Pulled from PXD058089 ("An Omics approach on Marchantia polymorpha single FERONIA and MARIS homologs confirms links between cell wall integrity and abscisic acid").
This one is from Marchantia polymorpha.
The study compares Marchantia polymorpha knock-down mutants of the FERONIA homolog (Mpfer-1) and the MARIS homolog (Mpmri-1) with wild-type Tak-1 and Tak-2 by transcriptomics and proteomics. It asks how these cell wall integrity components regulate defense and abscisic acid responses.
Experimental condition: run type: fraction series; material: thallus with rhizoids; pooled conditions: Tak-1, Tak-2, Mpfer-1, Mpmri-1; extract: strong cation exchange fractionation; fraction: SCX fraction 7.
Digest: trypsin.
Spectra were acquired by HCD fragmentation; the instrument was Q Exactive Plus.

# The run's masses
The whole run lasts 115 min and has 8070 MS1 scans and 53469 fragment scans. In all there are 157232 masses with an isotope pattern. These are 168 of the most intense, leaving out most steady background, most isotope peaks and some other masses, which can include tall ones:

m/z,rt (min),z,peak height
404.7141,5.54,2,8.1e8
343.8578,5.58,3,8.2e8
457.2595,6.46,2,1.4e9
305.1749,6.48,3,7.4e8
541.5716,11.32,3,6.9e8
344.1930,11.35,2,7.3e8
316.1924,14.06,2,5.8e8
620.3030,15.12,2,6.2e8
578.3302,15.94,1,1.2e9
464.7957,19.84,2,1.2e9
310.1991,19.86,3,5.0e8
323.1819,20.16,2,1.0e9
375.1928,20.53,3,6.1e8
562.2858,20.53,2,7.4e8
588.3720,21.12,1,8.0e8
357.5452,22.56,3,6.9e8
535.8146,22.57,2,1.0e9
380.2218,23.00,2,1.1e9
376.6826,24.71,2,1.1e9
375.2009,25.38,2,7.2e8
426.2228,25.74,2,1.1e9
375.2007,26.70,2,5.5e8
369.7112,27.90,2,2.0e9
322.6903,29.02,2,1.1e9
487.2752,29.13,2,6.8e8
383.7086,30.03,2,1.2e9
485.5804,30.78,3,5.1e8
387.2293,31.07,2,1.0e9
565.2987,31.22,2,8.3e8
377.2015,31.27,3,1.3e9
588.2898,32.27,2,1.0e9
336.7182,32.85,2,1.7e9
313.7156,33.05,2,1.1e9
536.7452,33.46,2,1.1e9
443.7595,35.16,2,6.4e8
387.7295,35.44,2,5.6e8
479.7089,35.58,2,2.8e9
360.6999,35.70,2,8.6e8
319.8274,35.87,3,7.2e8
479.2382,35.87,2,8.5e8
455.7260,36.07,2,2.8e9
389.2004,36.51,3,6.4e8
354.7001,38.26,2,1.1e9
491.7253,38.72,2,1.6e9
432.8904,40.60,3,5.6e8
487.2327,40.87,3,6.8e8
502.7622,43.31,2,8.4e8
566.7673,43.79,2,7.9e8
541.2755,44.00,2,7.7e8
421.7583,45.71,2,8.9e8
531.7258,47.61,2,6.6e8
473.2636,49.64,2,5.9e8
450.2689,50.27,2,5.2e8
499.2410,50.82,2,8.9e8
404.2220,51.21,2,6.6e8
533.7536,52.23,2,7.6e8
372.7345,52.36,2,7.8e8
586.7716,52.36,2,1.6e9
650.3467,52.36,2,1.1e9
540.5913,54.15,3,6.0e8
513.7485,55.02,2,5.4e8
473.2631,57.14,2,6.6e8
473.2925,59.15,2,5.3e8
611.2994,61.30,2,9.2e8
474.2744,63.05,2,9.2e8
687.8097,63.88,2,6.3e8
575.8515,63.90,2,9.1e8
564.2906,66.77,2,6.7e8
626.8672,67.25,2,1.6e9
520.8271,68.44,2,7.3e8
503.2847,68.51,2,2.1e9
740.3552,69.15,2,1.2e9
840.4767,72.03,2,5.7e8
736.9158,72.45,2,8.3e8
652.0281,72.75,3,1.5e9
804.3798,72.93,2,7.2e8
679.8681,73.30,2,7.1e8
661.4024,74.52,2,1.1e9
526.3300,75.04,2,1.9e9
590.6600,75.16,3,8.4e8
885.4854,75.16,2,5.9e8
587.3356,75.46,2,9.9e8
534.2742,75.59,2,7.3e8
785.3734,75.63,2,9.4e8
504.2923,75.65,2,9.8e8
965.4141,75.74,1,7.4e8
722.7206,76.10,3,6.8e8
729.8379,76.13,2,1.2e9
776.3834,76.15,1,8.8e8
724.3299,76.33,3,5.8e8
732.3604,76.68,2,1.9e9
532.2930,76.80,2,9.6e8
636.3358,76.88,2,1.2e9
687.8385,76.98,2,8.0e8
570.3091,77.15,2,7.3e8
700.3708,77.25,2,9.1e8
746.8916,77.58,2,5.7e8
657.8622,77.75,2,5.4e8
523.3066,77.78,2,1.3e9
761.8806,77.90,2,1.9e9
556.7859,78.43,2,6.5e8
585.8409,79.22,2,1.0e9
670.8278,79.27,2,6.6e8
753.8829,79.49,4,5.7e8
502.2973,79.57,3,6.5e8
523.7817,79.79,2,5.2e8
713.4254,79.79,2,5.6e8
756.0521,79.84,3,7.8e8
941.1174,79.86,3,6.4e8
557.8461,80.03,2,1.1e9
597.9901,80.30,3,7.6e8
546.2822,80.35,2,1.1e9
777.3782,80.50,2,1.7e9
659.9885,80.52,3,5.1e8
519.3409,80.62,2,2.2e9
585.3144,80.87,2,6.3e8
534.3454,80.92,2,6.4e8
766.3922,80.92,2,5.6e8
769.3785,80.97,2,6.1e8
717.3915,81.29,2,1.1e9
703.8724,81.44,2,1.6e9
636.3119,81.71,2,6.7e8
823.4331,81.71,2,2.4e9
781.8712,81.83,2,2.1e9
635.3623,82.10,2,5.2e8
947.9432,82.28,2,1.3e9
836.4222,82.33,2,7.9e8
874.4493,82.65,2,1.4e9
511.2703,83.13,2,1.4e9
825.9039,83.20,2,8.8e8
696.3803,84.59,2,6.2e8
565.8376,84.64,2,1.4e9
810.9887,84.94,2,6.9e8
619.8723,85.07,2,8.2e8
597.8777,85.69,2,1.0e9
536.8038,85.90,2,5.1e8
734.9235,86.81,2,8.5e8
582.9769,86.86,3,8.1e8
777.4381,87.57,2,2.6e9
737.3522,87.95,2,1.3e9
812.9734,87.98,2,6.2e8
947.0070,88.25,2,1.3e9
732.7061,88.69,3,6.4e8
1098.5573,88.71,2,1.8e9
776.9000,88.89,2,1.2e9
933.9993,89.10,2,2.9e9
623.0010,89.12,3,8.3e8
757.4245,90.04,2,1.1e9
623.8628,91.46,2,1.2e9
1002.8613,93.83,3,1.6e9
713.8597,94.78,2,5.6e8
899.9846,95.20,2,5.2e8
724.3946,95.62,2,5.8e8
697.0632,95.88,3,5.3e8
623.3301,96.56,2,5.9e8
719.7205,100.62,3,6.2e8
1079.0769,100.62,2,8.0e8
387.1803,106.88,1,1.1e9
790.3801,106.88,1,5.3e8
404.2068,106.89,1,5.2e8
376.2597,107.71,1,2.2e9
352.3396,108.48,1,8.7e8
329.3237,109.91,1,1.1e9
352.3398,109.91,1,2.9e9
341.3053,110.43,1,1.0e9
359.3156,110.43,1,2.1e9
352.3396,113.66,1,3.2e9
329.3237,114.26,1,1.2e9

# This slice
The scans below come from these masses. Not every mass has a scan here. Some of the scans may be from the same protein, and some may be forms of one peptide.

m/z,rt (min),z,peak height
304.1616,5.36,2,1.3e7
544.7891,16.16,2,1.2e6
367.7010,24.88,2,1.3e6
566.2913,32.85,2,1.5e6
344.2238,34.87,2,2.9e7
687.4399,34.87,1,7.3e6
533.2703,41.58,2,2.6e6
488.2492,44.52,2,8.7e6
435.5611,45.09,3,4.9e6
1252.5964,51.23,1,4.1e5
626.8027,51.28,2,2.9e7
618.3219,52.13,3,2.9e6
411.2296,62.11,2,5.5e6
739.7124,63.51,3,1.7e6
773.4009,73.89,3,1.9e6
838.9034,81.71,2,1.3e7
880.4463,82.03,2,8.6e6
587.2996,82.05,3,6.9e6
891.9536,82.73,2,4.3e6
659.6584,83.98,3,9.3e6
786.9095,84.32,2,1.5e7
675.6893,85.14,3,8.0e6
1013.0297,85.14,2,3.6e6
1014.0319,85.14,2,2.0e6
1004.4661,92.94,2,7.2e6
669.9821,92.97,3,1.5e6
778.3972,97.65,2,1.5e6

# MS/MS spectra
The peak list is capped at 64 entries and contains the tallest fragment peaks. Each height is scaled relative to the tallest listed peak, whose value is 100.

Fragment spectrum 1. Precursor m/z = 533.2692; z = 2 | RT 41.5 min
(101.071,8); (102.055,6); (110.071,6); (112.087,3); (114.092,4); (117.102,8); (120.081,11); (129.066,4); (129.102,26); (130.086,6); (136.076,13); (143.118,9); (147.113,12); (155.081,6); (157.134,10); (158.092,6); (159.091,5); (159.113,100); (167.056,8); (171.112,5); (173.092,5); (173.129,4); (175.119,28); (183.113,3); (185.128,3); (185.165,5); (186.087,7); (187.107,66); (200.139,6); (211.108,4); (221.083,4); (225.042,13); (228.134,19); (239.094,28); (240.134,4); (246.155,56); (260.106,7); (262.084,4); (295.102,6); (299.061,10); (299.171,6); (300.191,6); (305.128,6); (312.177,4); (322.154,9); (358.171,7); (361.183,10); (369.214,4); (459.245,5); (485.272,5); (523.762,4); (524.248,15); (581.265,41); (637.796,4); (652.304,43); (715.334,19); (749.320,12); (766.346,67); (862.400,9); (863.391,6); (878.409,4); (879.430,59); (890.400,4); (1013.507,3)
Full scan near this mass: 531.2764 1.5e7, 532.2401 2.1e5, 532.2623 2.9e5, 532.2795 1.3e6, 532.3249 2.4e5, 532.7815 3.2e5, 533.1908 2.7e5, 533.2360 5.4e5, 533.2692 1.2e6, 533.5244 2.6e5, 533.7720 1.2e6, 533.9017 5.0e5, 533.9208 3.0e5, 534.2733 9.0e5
Peak identities: 159.113 is a2+; 766.346 is y7+; 187.107 is b2+; 879.430 is y8+; 246.155 is y2+; 652.304 is y6+; 581.265 is y5+; 175.119 is y1+; 228.134 is int. LN; 524.248 is y4+; 136.076 is imm Y; 749.320 is y7-NH3+; 361.183 is y3+; 862.400 is y8-NH3+; 101.071 is int. AG-CO; 186.087 is int. NA; 200.139 is int. LN-CO; 299.171 is int. LNA; 300.191 is b3+; 158.092 is y1-NH3+; 485.272 is b5+; 129.066 is int. AG; 112.087 is imm R-NH3
Sequence: SVLNAGYDAR
Estimated confidence: secure, 99%

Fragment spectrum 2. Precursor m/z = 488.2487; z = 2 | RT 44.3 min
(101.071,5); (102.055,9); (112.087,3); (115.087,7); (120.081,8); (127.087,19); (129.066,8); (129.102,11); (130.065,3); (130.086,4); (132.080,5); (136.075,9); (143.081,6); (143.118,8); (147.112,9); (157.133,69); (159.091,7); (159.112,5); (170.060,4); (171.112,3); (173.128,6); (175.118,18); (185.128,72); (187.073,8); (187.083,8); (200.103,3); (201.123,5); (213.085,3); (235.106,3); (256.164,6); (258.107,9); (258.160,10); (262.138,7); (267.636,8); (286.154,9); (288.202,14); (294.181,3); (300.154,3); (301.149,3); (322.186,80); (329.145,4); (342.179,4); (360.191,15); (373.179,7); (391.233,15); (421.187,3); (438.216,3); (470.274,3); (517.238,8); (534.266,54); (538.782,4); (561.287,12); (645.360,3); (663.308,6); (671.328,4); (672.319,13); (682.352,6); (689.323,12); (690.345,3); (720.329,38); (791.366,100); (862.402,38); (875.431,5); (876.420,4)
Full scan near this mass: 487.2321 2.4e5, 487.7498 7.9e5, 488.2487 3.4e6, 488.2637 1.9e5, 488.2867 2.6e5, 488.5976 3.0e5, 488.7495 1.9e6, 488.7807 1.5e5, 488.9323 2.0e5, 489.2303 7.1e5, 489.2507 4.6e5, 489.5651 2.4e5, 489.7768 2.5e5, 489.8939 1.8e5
Peak identities: 791.366 is y7+; 322.186 is y2+; 185.128 is b2+; 157.133 is a2+; 534.266 is y4+; 862.402 is y8+; 720.329 is y6+; 175.118 is y1+; 102.055 is imm E; 258.107 is int. AGE; 517.238 is y4-NH3+; 120.081 is imm F; 267.636 is y4++; 129.066 is int. AG; 187.073 is int. GE; 115.087 is int. AA-CO; 663.308 is y5+; 143.081 is int. AA; 256.164 is b3+; 101.071 is int. AG-CO; 329.145 is int. AAGE; 213.085 is int. PD; 200.103 is int. AAG; 112.087 is imm R-NH3
Sequence: LAAGEPDFR
Estimated confidence: secure, 99%

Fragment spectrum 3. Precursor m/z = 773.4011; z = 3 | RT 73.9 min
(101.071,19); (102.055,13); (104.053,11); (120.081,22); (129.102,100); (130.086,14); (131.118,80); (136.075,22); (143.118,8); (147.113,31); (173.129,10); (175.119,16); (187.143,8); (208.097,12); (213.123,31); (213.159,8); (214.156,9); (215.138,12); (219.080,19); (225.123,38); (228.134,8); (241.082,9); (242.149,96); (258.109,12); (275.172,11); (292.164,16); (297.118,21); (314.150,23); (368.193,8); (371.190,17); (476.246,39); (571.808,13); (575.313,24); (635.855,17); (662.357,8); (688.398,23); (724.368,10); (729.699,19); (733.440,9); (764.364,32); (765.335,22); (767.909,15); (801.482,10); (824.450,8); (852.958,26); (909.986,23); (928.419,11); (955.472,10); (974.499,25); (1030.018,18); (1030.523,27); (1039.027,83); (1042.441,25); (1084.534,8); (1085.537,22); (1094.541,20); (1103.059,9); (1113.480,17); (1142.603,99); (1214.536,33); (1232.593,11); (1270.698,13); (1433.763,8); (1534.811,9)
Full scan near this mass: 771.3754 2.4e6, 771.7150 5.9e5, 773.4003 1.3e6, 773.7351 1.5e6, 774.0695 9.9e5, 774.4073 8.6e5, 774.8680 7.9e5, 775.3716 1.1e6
Peak identities: 129.102 is y1-H2O+; 1142.603 is y11+; 242.149 is b2+; 1039.027 is y19++; 476.246 is y5+; 225.123 is b2-NH3+; 147.113 is y1+; 1030.523 is y19-H2O++ iso1; 852.958 is y16++; 974.499 is y18++; 575.313 is y6+; 688.398 is y7+; 909.986 is y17++; 136.075 is imm Y; 1094.541 is y20-NH3++; 101.071 is imm Q; 1030.018 is y19-H2O++; 635.855 is y12++; 371.190 is b3+; 292.164 is int. YK; 767.909 is y14++; 130.086 is y1-NH3+; 1270.698 is y12+; 102.055 is imm E; 571.808 is y11++; 215.138 is int. LT; 258.109 is int. QE; 275.172 is y3+; 801.482 is y8+; 214.156 is a2+; 1534.811 is y14+; 1103.059 is y20++; 213.159 is int. LV; 1433.763 is y13+; 824.450 is y15++; 187.143 is int. LT-CO
Sequence: LQEENGLTYKPDEILVSNGAK
Estimated confidence: secure, 99%

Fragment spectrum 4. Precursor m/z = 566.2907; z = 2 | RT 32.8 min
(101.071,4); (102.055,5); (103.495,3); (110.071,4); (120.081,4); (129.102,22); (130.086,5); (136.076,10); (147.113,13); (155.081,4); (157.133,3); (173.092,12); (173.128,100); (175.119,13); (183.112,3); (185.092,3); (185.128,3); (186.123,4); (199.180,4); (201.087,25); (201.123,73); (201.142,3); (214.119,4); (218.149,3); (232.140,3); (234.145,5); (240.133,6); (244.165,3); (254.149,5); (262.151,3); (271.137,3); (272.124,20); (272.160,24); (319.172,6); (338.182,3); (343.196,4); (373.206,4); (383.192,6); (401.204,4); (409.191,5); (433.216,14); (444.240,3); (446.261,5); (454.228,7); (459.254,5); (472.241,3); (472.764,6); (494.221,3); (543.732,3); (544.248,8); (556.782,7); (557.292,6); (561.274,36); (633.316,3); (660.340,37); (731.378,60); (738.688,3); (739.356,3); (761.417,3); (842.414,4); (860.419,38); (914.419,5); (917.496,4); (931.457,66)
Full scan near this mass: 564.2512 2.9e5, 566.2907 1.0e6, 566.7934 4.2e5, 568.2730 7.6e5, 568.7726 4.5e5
Peak identities: 173.128 is a2+; 201.123 is b2+; 931.457 is y9+; 731.378 is y7+; 860.419 is y8+; 660.340 is y6+; 561.274 is y5+; 201.087 is int. AE; 272.160 is b3+; 272.124 is int. AEA; 433.216 is y4+; 175.119 is y1+; 173.092 is int. AE-CO; 544.248 is y5-NH3+; 454.228 is b5-H2O+; 319.172 is y3+; 383.192 is b4-H2O+; 102.055 is imm E; 254.149 is b3-H2O+; 101.071 is imm Q; 373.206 is a4+; 401.204 is b4+; 842.414 is y8-H2O+; 472.241 is b5+; 183.112 is b2-H2O+; 185.128 is int. LA; 157.133 is int. LA-CO; 244.165 is a3+; 262.151 is y2+
Sequence: SLAEAVQNGSR
Estimated confidence: secure, 99%

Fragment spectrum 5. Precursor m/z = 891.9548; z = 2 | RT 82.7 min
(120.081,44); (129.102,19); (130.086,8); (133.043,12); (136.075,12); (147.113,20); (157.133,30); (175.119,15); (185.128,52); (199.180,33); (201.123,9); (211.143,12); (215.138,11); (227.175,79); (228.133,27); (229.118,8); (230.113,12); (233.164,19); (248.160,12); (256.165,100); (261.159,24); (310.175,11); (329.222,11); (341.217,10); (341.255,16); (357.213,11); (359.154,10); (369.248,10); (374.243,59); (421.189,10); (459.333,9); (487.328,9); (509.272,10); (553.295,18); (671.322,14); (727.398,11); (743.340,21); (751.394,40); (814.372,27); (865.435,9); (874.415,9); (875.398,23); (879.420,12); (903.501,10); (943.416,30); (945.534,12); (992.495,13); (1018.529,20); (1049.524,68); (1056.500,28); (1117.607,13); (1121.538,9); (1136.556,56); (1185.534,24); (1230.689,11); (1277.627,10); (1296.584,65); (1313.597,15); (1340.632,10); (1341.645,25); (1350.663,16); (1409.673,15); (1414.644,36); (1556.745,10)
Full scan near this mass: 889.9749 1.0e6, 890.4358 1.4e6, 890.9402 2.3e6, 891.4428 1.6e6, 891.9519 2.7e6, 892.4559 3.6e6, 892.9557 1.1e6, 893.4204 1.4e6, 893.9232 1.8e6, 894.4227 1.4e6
Peak identities: 227.175 is b2+; 1049.524 is y10+; 1296.584 is y12+; 374.243 is b3+; 1136.556 is y11+; 120.081 is imm F; 751.394 is y7+; 199.180 is a2+; 147.113 is y1+; 129.102 is y1-H2O+; 553.295 is y5+; 1409.673 is y13+; 136.075 is imm Y; 133.043 is imm C(cam); 310.175 is y2+; 421.189 is int. FLC(cam); 1556.745 is y14+; 459.333 is a4+; 487.328 is b4+; 865.435 is y8+; 130.086 is y1-NH3+
Sequence: LLFLC(cam)SPSNPTGSVYK
Estimated confidence: secure, 99%

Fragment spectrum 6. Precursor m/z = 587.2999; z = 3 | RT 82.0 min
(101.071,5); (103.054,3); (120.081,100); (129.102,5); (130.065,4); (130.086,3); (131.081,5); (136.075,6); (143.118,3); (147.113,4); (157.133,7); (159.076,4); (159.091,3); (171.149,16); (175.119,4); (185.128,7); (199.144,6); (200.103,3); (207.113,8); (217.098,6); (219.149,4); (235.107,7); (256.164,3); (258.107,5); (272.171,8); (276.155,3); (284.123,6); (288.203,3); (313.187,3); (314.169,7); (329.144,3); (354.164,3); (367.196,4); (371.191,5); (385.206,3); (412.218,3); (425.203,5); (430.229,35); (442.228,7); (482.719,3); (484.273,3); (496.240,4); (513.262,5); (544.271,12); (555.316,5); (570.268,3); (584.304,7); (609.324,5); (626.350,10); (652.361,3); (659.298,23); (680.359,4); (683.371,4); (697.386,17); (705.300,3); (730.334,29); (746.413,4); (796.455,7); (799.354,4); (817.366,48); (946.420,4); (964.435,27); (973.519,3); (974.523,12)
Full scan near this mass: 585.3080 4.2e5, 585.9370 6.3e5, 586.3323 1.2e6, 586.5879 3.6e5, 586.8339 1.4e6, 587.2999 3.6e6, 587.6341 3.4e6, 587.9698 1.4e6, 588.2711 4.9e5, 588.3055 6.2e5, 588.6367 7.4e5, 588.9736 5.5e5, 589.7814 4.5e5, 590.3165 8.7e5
Peak identities: 120.081 is imm F; 817.366 is y8+; 430.229 is y4+; 730.334 is y7+; 964.435 is y9+; 659.298 is y6+; 697.386 is b7+; 544.271 is y5+; 626.350 is b6+; 207.113 is int. FS-CO; 235.107 is int. FS; 157.133 is a2+; 314.169 is int. ELA; 796.455 is b8+; 185.128 is b2+; 442.228 is b4+; 284.123 is int. PGE; 217.098 is int. FS-H2O; 101.071 is imm Q; 609.324 is b6-NH3+; 425.203 is b4-NH3+; 258.107 is int. QE; 131.081 is int. SA-CO; 555.316 is b5+; 129.102 is y1-H2O+; 371.191 is int. QEL; 680.359 is b7-NH3+; 159.076 is int. SA; 946.420 is y9-H2O+; 147.113 is y1+; 799.354 is y8-H2O+; 385.206 is int. ELAA; 412.218 is y4-H2O+; 200.103 is int. AQ; 313.187 is b3+; 482.719 is y9++; 329.144 is int. AQE; 276.155 is y2+; 256.164 is int. LAA; 130.086 is y1-NH3+
Sequence: LAQELAAVFSADNPGEK
Estimated confidence: secure, 99%

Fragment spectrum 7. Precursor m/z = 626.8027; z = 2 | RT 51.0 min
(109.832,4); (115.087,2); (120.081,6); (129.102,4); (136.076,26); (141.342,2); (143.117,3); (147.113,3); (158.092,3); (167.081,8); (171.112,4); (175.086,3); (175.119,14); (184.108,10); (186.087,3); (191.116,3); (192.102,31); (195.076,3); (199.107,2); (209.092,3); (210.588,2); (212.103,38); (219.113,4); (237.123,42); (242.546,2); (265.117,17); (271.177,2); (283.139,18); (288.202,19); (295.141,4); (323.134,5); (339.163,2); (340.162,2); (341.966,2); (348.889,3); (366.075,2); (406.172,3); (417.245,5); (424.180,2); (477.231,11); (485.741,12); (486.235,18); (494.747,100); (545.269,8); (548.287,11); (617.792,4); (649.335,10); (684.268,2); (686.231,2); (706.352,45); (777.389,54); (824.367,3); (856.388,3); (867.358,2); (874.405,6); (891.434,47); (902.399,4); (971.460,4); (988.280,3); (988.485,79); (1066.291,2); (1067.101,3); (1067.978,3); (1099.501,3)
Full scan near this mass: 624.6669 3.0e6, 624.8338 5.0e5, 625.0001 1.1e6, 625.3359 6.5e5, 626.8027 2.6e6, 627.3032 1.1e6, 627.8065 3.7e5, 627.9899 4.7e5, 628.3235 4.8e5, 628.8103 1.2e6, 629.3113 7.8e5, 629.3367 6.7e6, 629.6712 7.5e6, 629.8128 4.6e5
Peak identities: 494.747 is y9++; 988.485 is y9+; 777.389 is y7+; 891.434 is y8+; 706.352 is y6+; 237.123 is a2+; 212.103 is int. PN; 136.076 is imm Y; 288.202 is y2+; 486.235 is y9-NH3++; 283.139 is int. PNA; 265.117 is b2+; 175.119 is y1+; 485.741 is y9-H2O++; 548.287 is y4+; 649.335 is y5+; 184.108 is int. PN-CO; 545.269 is y10++; 874.405 is y8-NH3+; 417.245 is y3+; 971.460 is y9-NH3+; 617.792 is parent-H2O++; 171.112 is int. TP-CO; 158.092 is y1-NH3+; 186.087 is int. NA; 340.162 is int. PNAG; 199.107 is int. TP; 271.177 is y2-NH3+
Sequence: YTPNAGTMELR
Estimated confidence: secure, 99%

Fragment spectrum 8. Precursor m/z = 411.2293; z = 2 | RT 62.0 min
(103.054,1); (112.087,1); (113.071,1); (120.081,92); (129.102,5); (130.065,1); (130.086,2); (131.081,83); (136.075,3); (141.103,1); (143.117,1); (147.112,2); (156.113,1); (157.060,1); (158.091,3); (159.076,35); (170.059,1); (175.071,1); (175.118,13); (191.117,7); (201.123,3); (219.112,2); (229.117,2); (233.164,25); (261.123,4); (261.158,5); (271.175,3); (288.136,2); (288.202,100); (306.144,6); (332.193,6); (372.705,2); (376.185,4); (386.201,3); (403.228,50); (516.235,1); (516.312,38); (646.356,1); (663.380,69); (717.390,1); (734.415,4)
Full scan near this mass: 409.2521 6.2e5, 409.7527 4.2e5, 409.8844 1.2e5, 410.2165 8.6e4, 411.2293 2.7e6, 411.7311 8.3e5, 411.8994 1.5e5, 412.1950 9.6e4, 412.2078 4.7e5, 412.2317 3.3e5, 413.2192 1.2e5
Peak identities: 288.202 is y2+; 120.081 is imm F; 131.081 is a2+; 663.380 is y5+; 403.228 is y3+; 516.312 is y4+; 159.076 is b2+; 233.164 is int. FI-CO; 175.118 is y1+; 191.117 is int. AF-CO; 306.144 is b3+; 332.193 is y5++; 261.158 is int. FI; 734.415 is y6+; 376.185 is int. FID; 386.201 is y3-NH3+; 201.123 is int. ID-CO; 158.091 is y1-NH3+; 271.175 is y2-NH3+; 229.117 is int. ID; 219.112 is int. AF; 288.136 is b3-H2O+; 717.390 is y6-NH3+; 646.356 is y5-NH3+; 112.087 is imm R-NH3
Sequence: SAFIDLR
Estimated confidence: secure, 99%

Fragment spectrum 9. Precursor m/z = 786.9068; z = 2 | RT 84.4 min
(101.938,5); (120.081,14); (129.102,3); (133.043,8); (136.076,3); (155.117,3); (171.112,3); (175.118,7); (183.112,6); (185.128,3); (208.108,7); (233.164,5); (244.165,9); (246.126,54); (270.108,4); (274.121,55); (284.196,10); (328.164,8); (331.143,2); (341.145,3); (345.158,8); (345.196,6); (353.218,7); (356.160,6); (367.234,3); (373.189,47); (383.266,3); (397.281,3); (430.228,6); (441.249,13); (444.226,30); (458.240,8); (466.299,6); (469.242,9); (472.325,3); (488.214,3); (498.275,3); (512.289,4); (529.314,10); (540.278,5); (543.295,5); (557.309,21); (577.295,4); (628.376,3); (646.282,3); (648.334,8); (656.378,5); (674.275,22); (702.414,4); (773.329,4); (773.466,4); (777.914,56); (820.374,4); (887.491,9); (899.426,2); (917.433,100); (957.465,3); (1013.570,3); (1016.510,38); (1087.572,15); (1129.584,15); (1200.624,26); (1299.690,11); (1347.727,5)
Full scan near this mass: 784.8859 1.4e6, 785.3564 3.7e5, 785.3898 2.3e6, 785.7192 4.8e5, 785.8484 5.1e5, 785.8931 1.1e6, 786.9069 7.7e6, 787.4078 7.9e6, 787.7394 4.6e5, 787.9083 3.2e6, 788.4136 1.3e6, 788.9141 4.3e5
Peak identities: 917.433 is y9+; 274.121 is b2+; 246.126 is a2+; 373.189 is b3+; 1016.510 is y10+; 444.226 is b4+; 557.309 is b5+; 1129.584 is y11+; 120.081 is imm F; 1299.690 is y13+; 284.196 is int. LVA; 529.314 is a5+; 244.165 is y2+; 133.043 is a1+; 648.334 is y6+; 345.196 is a3+; 430.228 is y4+; 656.378 is b6+; 270.108 is int. PGD; 577.295 is y5+; 820.374 is y8+; 383.266 is int. VALV; 367.234 is int. LVPG; 488.214 is int. PGDAF; 341.145 is int. PGDA; 185.128 is int. AL; 171.112 is int. VA; 129.102 is y1-H2O+; 397.281 is int. LVAL; 899.426 is y9-H2O+
Sequence: C(cam)LVALVPGDAFGEPK
Estimated confidence: secure, 99%
Likely interfering peptide: QPFLAENATEALLR (2+), giving 175.118 is y1+; 472.325 is y4+; 702.414 is y6+; 887.491 is y8+; 1087.572 is y10+; 1347.727 is y12+

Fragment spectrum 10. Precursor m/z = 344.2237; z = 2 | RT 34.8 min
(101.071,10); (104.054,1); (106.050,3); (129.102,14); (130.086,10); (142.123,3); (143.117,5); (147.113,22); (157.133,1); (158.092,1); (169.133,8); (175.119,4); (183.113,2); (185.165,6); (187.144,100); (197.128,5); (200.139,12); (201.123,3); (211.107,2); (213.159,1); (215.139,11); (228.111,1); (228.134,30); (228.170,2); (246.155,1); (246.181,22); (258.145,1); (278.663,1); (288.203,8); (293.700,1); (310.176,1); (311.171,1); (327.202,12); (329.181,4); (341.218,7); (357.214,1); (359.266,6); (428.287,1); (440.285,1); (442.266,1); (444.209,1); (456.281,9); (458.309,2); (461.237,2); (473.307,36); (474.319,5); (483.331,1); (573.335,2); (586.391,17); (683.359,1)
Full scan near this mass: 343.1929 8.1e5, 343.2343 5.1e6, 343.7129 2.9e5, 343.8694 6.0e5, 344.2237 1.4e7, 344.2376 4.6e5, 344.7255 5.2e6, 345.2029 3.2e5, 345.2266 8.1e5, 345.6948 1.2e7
Peak identities: 187.144 is a2+; 473.307 is y5+; 147.113 is y1+; 586.391 is y6+; 129.102 is y1-H2O+; 200.139 is y2-H2O+; 327.202 is int. AALA; 215.139 is b2+; 130.086 is y1-NH3+; 456.281 is y5-NH3+; 197.128 is b2-H2O+; 201.123 is y2-NH3+; 293.700 is y6++; 357.214 is b4+
Sequence: TLAALAK
Estimated confidence: probable, 85%

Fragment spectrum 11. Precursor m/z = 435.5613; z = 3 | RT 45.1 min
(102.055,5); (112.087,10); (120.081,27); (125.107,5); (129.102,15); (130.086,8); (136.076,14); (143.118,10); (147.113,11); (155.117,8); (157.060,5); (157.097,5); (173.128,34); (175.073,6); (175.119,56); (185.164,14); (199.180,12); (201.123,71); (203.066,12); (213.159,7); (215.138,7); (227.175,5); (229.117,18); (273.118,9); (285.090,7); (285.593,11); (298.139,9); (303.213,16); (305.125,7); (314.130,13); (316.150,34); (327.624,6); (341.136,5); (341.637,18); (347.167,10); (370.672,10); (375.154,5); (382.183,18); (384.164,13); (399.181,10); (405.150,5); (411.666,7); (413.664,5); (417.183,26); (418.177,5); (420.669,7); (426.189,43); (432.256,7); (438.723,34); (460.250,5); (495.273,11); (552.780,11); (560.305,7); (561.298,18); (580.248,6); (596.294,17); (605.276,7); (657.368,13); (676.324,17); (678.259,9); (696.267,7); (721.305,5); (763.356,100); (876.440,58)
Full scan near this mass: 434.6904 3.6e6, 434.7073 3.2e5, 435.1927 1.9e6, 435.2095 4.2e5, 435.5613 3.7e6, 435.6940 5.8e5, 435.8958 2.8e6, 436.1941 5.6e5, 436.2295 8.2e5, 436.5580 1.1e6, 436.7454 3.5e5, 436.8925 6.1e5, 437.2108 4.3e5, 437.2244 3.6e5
Peak identities: 763.356 is y6+; 201.123 is b2+; 876.440 is y7+; 175.119 is y1+; 316.150 is b3+; 173.128 is a2+; 438.723 is y7++; 382.183 is y6++; 561.298 is y4+; 229.117 is int. DI; 676.324 is y5+; 596.294 is y10++; 303.213 is y2+; 203.066 is int. SD; 199.180 is int. IL-CO; 552.780 is y9++; 112.087 is imm R-NH3; 298.139 is b3-H2O+; 432.256 is y3+; 175.073 is int. SD-CO; 227.175 is int. IL; 102.055 is imm E
Sequence: LSDILSDEEKR
Estimated confidence: secure, 99%

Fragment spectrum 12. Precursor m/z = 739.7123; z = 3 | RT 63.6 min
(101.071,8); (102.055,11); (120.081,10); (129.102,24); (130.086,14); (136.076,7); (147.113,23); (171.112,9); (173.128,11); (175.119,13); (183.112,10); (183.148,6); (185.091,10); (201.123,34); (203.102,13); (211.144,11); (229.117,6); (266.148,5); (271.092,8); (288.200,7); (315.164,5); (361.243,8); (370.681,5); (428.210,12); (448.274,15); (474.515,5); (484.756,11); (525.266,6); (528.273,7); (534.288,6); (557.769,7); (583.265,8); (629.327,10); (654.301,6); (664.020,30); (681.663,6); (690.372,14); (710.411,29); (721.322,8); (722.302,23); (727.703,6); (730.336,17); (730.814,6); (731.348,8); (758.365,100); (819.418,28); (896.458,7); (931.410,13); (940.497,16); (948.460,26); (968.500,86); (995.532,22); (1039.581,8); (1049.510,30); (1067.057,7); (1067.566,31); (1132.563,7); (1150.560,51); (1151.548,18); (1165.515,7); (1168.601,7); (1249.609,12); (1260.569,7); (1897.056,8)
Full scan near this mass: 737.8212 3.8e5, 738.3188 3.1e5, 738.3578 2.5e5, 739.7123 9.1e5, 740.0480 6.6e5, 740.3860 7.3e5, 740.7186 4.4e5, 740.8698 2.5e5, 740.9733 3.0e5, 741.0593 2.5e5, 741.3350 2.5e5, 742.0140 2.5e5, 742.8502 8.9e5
Peak identities: 758.365 is b6+; 968.500 is b8+; 1150.560 is y10+; 201.123 is int. VT; 1067.566 is b9+; 1049.510 is y9+; 819.418 is y7+; 948.460 is y8+; 129.102 is y1-H2O+; 147.113 is y1+; 448.274 is y4+; 690.372 is y6+; 130.086 is y1-NH3+; 203.102 is int. TT; 1249.609 is y11+; 428.210 is b7++; 484.756 is b8++; 173.128 is int. VT-CO; 102.055 is imm E; 211.144 is int. PL; 629.327 is b5+; 183.112 is int. VT-H2O; 185.091 is int. TT-H2O; 101.071 is imm Q; 1039.581 is a9+; 361.243 is y3+; 528.273 is b4+; 1168.601 is b10+; 1132.563 is y10-H2O+; 183.148 is int. PL-CO; 534.288 is b9++; 525.266 is y9++; 315.164 is b5++; 370.681 is b6-H2O++
Sequence: REELTEPLVTTEENQSTIK
Estimated confidence: secure, 99%

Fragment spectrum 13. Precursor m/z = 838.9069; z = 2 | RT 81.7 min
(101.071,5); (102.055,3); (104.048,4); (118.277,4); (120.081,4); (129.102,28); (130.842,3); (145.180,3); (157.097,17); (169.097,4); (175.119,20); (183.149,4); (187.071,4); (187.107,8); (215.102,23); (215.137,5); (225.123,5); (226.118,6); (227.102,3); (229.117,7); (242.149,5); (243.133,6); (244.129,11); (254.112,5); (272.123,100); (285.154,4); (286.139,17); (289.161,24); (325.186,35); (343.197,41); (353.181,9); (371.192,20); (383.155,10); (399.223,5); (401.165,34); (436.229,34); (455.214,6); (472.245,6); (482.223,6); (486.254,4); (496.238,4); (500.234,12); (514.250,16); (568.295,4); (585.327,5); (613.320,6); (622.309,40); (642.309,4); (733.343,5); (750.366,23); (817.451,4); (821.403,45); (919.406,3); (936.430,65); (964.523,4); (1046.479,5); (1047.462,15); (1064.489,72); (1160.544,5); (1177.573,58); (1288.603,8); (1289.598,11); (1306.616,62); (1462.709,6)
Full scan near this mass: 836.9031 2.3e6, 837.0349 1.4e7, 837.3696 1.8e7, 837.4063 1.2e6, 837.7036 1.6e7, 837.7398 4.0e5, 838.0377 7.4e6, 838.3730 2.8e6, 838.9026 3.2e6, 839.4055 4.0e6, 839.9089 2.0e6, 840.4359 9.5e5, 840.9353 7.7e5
Peak identities: 272.123 is b3+; 1064.489 is y8+; 936.430 is y7+; 1306.616 is y10+; 1177.573 is y9+; 821.403 is y6+; 343.197 is a4+; 622.309 is y4+; 436.229 is y3+; 401.165 is int. DGVE; 129.102 is int. GV-CO; 289.161 is y2+; 750.366 is y5+; 215.102 is b2+; 371.192 is b4+; 175.119 is y1+; 157.097 is int. GV; 286.139 is int. GVE; 1047.462 is y8-NH3+; 500.234 is b5+; 1289.598 is y10-NH3+; 244.129 is a3+; 353.181 is b4-H2O+; 1288.603 is y10-H2O+; 187.107 is a2+; 229.117 is int. VE; 243.133 is int. EL; 482.223 is b5-H2O+; 1462.709 is y12+; 613.320 is b6+; 215.137 is int. EL-CO; 242.149 is int. LQ; 101.071 is imm Q; 399.223 is int. GVEL; 225.123 is int. EL-H2O; 585.327 is a6+; 1160.544 is y9-NH3+; 254.112 is b3-H2O+; 1046.479 is y8-H2O+; 733.343 is y5-NH3+; 120.081 is imm F; 187.071 is int. DA; 919.406 is y7-NH3+; 102.055 is imm E
Sequence: VDGVELQDAQWFNR
Estimated confidence: secure, 99%

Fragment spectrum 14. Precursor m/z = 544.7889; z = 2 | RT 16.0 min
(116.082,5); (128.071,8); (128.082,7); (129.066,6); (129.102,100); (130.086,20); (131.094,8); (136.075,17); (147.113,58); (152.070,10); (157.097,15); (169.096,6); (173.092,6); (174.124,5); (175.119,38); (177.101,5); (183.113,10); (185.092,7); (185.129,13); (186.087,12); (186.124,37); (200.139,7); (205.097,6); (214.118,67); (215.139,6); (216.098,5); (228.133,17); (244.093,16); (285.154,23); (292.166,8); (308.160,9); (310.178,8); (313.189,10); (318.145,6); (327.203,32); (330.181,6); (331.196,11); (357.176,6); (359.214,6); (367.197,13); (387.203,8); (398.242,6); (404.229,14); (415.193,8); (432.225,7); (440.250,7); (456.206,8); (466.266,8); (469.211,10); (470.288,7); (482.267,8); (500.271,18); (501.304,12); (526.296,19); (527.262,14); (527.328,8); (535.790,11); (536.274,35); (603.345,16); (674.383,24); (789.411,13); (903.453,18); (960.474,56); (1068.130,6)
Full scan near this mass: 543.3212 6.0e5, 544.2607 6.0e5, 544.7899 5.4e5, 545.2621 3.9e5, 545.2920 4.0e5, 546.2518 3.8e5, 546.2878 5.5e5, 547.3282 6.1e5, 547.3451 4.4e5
Peak identities: 960.474 is y9+; 175.119 is y1+; 186.124 is b2+; 536.274 is parent-NH3++; 674.383 is y6+; 903.453 is y8+; 603.345 is y5+; 789.411 is y7+; 415.193 is b4+; 169.096 is b2-NH3+
Sequence: KGNDASIVER
Estimated confidence: secure, 99%

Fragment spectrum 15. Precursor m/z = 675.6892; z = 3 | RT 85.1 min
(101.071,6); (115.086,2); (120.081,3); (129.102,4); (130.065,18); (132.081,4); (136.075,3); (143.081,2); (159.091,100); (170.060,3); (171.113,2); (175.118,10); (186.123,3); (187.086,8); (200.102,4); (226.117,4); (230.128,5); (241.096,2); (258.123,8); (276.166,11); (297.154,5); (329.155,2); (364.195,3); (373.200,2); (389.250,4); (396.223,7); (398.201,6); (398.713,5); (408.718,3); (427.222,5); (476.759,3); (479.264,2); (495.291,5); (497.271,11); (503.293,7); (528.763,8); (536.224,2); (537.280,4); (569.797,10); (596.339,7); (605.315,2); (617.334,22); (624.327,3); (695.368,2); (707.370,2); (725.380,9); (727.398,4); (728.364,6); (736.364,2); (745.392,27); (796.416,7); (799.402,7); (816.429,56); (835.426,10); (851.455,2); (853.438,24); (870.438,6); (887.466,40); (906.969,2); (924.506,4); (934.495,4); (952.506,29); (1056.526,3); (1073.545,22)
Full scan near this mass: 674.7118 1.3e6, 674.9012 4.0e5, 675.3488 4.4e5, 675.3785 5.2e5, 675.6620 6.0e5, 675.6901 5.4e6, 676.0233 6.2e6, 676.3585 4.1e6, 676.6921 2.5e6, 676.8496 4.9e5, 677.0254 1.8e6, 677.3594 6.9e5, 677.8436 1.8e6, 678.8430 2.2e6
Peak identities: 159.091 is imm W; 816.429 is y7+; 887.466 is y8+; 952.506 is b10+; 745.392 is y6+; 853.438 is b9+; 1073.545 is y9+; 617.334 is y5+; 276.166 is y2+; 497.271 is b5+; 835.426 is b9-H2O+; 175.118 is y1+; 725.380 is b7+; 258.123 is int. WA; 528.763 is y9-NH3++; 396.223 is int. PQAV; 596.339 is b6+; 796.416 is b8+; 799.402 is y7-NH3+; 503.293 is y4+; 398.201 is b4+; 728.364 is y6-NH3+; 101.071 is imm Q; 870.438 is y8-NH3+; 495.291 is int. PQAVV; 230.128 is int. WA-CO; 297.154 is int. PQA; 226.117 is int. PQ; 934.495 is b10-H2O+; 537.280 is y9++; 389.250 is y3+; 200.102 is int. QA; 924.506 is a10+; 364.195 is y6-H2O++; 186.123 is y3-H2O++; 408.718 is y7++; 1056.526 is y9-NH3+; 143.081 is int. AA; 479.264 is b5-H2O+; 171.113 is a2+; 373.200 is y6++; 707.370 is b7-H2O+; 115.086 is int. AA-CO
Sequence: TPQAVVEAGVWAAQNNLTR
Estimated confidence: secure, 99%

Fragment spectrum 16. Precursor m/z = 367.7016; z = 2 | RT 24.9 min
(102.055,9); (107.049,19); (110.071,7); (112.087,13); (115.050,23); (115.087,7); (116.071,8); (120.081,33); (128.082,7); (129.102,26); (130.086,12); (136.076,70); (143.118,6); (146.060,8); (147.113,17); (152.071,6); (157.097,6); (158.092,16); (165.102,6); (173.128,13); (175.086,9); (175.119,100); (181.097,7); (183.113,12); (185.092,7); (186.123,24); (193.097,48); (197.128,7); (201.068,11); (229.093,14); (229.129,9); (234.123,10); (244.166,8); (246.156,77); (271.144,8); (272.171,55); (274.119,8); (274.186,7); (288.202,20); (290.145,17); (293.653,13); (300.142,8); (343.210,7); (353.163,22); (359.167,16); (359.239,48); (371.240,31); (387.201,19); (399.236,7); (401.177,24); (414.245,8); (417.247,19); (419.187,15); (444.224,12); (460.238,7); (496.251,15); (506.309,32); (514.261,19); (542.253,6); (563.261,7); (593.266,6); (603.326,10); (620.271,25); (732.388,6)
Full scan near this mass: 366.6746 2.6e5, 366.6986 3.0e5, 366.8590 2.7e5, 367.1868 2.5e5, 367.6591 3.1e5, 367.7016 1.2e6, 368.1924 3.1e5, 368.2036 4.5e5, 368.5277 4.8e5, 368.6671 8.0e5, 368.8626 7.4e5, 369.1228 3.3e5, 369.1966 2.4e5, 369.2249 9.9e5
Peak identities: 175.119 is y1+; 246.156 is y2+; 359.239 is y3+; 120.081 is imm F; 506.309 is y4+; 115.050 is b2+; 158.092 is y1-NH3+; 229.093 is b3+; 112.087 is imm R-NH3; 603.326 is y5-NH3+; 229.129 is y2-NH3+
Sequence: GGNFIAR
Estimated confidence: probable, 85%
Other candidates: GGNFLAR (outside chance, 15%)
The I/L forms fit the peaks equally well.

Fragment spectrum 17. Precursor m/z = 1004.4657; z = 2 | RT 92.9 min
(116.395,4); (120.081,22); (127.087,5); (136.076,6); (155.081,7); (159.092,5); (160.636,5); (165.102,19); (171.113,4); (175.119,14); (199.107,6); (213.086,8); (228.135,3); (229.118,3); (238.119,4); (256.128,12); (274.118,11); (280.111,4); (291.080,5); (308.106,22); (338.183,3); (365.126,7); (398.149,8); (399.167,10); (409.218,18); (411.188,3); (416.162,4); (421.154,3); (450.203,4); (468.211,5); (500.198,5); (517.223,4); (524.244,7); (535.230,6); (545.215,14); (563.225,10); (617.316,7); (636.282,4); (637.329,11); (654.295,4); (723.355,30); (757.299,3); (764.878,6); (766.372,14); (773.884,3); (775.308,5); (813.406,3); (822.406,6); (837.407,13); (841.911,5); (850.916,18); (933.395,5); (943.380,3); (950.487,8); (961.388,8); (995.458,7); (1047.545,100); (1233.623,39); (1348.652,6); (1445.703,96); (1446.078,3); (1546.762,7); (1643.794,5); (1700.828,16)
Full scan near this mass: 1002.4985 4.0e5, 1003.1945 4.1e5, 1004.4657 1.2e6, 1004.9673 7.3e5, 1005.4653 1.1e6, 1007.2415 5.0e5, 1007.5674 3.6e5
Peak identities: 1047.545 is y9+; 1445.703 is y12+; 1233.623 is y10+; 723.355 is y12++; 308.106 is b2+; 120.081 is imm F; 409.218 is y3+; 850.916 is y15++; 1700.828 is y15+; 545.215 is b5-H2O+; 175.119 is y1+; 766.372 is y6+; 837.407 is y7+; 256.128 is int. GPT; 637.329 is y5+; 563.225 is b5+; 399.167 is int. PDW; 950.487 is y8+; 961.388 is b8+; 213.086 is int. PD; 524.244 is y4+; 995.458 is parent-H2O++; 1546.762 is y13+; 155.081 is int. GP; 617.316 is y10++; 365.126 is b3+; 822.406 is y14++; 1348.652 is y11+; 535.230 is a5+; 136.076 is imm Y; 199.107 is int. PT; 764.878 is y13-H2O++; 1643.794 is y14+; 159.092 is imm W; 127.087 is int. GP-CO; 933.395 is a8+; 775.308 is b7+; 841.911 is y15-H2O++; 416.162 is int. C(cam)GPT; 171.113 is int. PT-CO; 280.111 is a2+; 238.119 is int. GPT-H2O; 338.183 is y2+; 757.299 is b7-H2O+; 943.380 is b8-H2O+; 411.188 is int. PTPD; 813.406 is y14-H2O++; 773.884 is y13++; 229.118 is int. LD
Sequence: FC(cam)GPTPDWPLAELDAYR
Estimated confidence: secure, 99%

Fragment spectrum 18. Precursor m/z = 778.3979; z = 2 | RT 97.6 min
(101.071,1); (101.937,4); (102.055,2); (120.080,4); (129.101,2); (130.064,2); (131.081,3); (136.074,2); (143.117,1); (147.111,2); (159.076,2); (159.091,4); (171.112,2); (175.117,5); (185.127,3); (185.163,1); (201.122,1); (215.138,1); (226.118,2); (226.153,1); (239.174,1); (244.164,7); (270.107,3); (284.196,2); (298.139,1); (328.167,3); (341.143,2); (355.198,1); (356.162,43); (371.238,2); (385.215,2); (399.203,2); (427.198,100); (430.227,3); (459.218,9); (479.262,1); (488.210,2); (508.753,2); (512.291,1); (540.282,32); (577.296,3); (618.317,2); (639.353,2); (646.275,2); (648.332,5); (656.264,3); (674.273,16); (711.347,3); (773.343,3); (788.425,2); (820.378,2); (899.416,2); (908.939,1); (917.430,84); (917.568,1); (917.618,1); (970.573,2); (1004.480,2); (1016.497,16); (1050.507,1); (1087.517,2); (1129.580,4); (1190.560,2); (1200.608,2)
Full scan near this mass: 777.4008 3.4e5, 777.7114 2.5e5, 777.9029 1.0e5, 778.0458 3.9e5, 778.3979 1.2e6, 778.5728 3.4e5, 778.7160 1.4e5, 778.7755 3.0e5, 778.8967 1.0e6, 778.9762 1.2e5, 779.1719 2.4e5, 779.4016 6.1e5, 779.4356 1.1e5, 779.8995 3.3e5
Relative to scan 9, the neutral mass is about 17.02 Da lighter. The peaks in common include scan 9's y2+, y4+, y5+, y6+, y8+, y9+, y10+ and y11+. Moved by the same mass: that scan's b3+ to 356.162, b4+ to 427.198, b5+ to 540.282, b6+ to 639.353.
Peak identities: 427.198 is b4+; 917.430 is y9+; 356.162 is b3+; 540.282 is b5+; 1016.497 is y10+; 459.218 is y9++; 244.164 is y2+; 648.332 is y6+; 1129.580 is y11+; 120.080 is imm F; 185.127 is int. AL; 430.227 is y4+; 270.107 is int. PGD; 328.167 is a3+; 577.296 is y5+; 171.112 is int. VA; 147.111 is y1+; 488.210 is int. PGDAF; 284.196 is int. LVA; 820.378 is y8+; 129.101 is y1-H2O+; 102.055 is imm E; 1200.608 is y12+; 899.416 is y9-H2O+; 341.143 is int. PGDA; 508.753 is y10++; 399.203 is a4+; 639.353 is b6+; 512.291 is a5+; 226.153 is y2-H2O+; 355.198 is y3-H2O+; 143.117 is int. VA-CO
Sequence: C(pyrocam)LVALVPGDAFGEPK
Estimated confidence: favoured, 70%

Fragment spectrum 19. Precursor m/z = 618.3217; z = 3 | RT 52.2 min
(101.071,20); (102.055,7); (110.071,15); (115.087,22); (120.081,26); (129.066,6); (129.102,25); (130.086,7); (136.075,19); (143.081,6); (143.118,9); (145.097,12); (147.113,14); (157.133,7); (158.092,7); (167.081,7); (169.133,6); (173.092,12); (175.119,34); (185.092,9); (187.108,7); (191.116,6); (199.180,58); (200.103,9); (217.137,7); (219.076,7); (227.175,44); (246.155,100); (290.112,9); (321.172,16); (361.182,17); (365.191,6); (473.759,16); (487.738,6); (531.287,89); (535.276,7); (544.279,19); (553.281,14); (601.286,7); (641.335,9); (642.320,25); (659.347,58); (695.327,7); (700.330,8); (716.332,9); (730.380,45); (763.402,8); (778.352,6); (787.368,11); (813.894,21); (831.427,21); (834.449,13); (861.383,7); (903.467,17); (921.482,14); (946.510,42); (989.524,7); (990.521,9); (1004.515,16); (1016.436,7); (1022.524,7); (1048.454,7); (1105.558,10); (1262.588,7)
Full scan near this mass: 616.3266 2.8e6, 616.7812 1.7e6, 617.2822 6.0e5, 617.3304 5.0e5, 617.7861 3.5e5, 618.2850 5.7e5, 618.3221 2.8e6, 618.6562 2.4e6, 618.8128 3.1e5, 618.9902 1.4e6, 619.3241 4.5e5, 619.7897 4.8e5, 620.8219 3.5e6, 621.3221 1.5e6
Peak identities: 246.155 is y2+; 531.287 is y5+; 659.347 is y6+; 199.180 is a2+; 730.380 is y7+; 227.175 is b2+; 175.119 is y1+; 642.320 is y6-NH3+; 813.894 is y17++; 831.427 is y8+; 101.071 is imm Q; 361.182 is y3+; 903.467 is b10-H2O+; 321.172 is y6-H2O++; 1004.515 is b11-H2O+; 110.071 is imm H; 921.482 is b10+; 553.281 is b12-H2O++; 834.449 is b9+; 173.092 is int. TA; 145.097 is int. TA-CO; 1105.558 is b12-H2O+; 200.103 is int. AQ; 641.335 is y6-H2O+; 763.402 is b8+; 700.330 is y14++; 1022.524 is b11+; 158.092 is y1-NH3+; 1262.588 is y13+; 129.066 is int. GA; 365.191 is int. VGAH
Sequence: LLVGAHGDASTTAQGLDAR
Estimated confidence: secure, 99%

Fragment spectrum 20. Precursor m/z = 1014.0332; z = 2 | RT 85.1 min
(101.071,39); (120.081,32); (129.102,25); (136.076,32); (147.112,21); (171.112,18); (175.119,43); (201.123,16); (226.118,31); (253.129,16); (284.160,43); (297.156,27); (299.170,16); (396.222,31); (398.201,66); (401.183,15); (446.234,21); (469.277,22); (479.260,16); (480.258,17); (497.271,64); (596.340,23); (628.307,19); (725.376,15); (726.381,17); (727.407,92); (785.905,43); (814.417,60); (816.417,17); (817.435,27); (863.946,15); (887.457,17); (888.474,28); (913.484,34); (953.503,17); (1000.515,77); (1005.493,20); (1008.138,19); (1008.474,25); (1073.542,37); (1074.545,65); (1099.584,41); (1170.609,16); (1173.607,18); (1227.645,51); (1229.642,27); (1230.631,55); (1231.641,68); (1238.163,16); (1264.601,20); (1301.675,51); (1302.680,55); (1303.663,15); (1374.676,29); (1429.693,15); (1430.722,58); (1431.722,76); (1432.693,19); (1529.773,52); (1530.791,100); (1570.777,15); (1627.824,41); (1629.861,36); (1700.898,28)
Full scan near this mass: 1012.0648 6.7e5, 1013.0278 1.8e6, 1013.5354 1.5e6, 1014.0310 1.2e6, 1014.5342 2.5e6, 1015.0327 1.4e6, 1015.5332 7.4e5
Peak identities: 398.201 is b4+; 1074.545 is y9+ iso1; 497.271 is b5+; 814.417 is y15++; 175.119 is y1+; 1627.824 is y15+; 101.071 is imm Q; 1073.542 is y9+; 396.222 is int. PQAV; 1229.642 is y11+; 297.156 is int. PQA; 596.340 is b6+; 469.277 is a5+; 171.112 is a2+; 816.417 is y7+; 953.503 is y18-H2O++; 887.457 is y8+; 726.381 is b7+ iso1; 299.170 is a3+; 479.260 is b5-H2O+; 1429.693 is y13+; 725.376 is b7+
Sequence: TPQAVVEAGVWAAQNNLTR at M+2
Estimated confidence: secure, 99%

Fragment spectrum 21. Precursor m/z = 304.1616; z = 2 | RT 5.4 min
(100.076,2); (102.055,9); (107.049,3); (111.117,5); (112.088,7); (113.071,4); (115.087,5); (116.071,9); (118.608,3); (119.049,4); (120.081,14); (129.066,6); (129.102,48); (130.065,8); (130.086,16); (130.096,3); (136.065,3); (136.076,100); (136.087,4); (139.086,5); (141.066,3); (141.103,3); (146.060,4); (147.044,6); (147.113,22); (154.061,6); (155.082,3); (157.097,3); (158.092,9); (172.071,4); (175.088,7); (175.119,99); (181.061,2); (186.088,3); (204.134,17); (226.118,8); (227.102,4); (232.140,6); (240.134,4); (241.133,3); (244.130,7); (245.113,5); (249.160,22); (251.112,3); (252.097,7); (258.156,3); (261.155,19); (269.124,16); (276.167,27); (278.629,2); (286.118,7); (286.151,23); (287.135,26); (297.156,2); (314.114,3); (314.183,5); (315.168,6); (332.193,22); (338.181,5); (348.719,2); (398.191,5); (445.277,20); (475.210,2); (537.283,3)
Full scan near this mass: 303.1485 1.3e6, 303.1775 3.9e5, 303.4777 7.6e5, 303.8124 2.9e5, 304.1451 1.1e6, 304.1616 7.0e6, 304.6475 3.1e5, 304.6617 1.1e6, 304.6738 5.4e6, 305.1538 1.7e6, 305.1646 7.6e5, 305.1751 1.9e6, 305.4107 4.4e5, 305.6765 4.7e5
Peak identities: no ion series assigned
Sequence: no confident match

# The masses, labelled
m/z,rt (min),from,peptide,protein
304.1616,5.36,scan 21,unassigned,-
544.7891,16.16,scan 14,KGNDASIVER,DUF726 domain-containing protein (A0A176VNF0)
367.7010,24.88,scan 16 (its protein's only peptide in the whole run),GGNFIAR,Rab-GAP TBC domain-containing protein (A0A679DY03) (rests on one peptide)
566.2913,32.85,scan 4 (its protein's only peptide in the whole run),SLAEAVQNGSR,non-specific serine/threonine protein kinase (A0A176VIZ3) (rests on one peptide)
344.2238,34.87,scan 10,TLAALAK,DUF726 domain-containing protein (A0A176VNF0)
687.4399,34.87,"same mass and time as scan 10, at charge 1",TLAALAK,DUF726 domain-containing protein (A0A176VNF0)
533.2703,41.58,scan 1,SVLNAGYDAR,DUF726 domain-containing protein (A0A176VNF0)
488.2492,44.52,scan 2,LAAGEPDFR,Aminotransferase class I/classII large domain-containing protein (A0AAF6BKP3)
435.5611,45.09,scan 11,LSDILSDEEKR,protein-serine/threonine phosphatase (A0A176W7W9)
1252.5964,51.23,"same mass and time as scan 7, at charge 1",YTPNAGTMELR,Aminotransferase class I/classII large domain-containing protein (A0AAF6BKP3)
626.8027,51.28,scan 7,YTPNAGTMELR,Aminotransferase class I/classII large domain-containing protein (A0AAF6BKP3)
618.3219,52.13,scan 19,LLVGAHGDASTTAQGLDAR,NAD(+) diphosphatase (A0AAF6AJY5)
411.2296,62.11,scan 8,SAFIDLR,NAD(+) diphosphatase (A0AAF6AJY5)
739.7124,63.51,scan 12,REELTEPLVTTEENQSTIK,protein-serine/threonine phosphatase (A0A176W7W9)
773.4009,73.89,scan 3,LQEENGLTYKPDEILVSNGAK,Aminotransferase class I/classII large domain-containing protein (A0AAF6BKP3)
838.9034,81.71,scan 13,VDGVELQDAQWFNR,NAD(+) diphosphatase (A0AAF6AJY5)
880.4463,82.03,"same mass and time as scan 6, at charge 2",LAQELAAVFSADNPGEK,NAD(+) diphosphatase (A0AAF6AJY5)
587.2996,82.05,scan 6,LAQELAAVFSADNPGEK,NAD(+) diphosphatase (A0AAF6AJY5)
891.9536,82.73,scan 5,LLFLC(cam)SPSNPTGSVYK,Aminotransferase class I/classII large domain-containing protein (A0AAF6BKP3)
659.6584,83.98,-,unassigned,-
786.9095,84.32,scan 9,C(cam)LVALVPGDAFGEPK,Aminotransferase class I/classII large domain-containing protein (A0AAF6BKP3)
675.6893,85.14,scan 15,TPQAVVEAGVWAAQNNLTR,Aminotransferase class I/classII large domain-containing protein (A0AAF6BKP3)
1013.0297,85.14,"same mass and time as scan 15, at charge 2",TPQAVVEAGVWAAQNNLTR,Aminotransferase class I/classII large domain-containing protein (A0AAF6BKP3)
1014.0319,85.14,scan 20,TPQAVVEAGVWAAQNNLTR at M+2,Aminotransferase class I/classII large domain-containing protein (A0AAF6BKP3)
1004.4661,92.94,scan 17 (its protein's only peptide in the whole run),FC(cam)GPTPDWPLAELDAYR,Uncharacterized protein (A0AAF6B0G0) (rests on one peptide)
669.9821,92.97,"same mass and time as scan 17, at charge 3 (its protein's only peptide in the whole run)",FC(cam)GPTPDWPLAELDAYR,Uncharacterized protein (A0AAF6B0G0) (rests on one peptide)
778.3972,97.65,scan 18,C(pyrocam)LVALVPGDAFGEPK (uncertain),"Aminotransferase class I/classII large domain-containing protein (A0AAF6BKP3), if the peptide is right"

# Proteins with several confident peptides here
- Scans 1, 10 and 14: 3 peptides of DUF726 domain-containing protein (AXG93_2381s1060, A0A176VNF0). These scans cover residues 209-215, 350-359 and 663-672 of its 781 residues.
- Scans 2, 3, 5, 7, 9, 15 and 20: 6 peptides of Aminotransferase class I/classII large domain-containing protein (Mp_5g21220, A0AAF6BKP3). These scans cover residues 258-296, 303-323, 389-404 and 582-596 of its 633 residues. Scan 18 may belong here too.
- Scans 6, 8, 13 and 19: 4 peptides of NAD(+) diphosphatase (Mp_1g00430, A0AAF6AJY5). These scans cover residues 134-152, 158-181 and 343-356 of its 425 residues.
- Scans 11 and 12: 2 peptides of protein-serine/threonine phosphatase (AXG93_3678s1010, A0A176W7W9). These scans cover residues 41-59 and 331-341 of its 558 residues.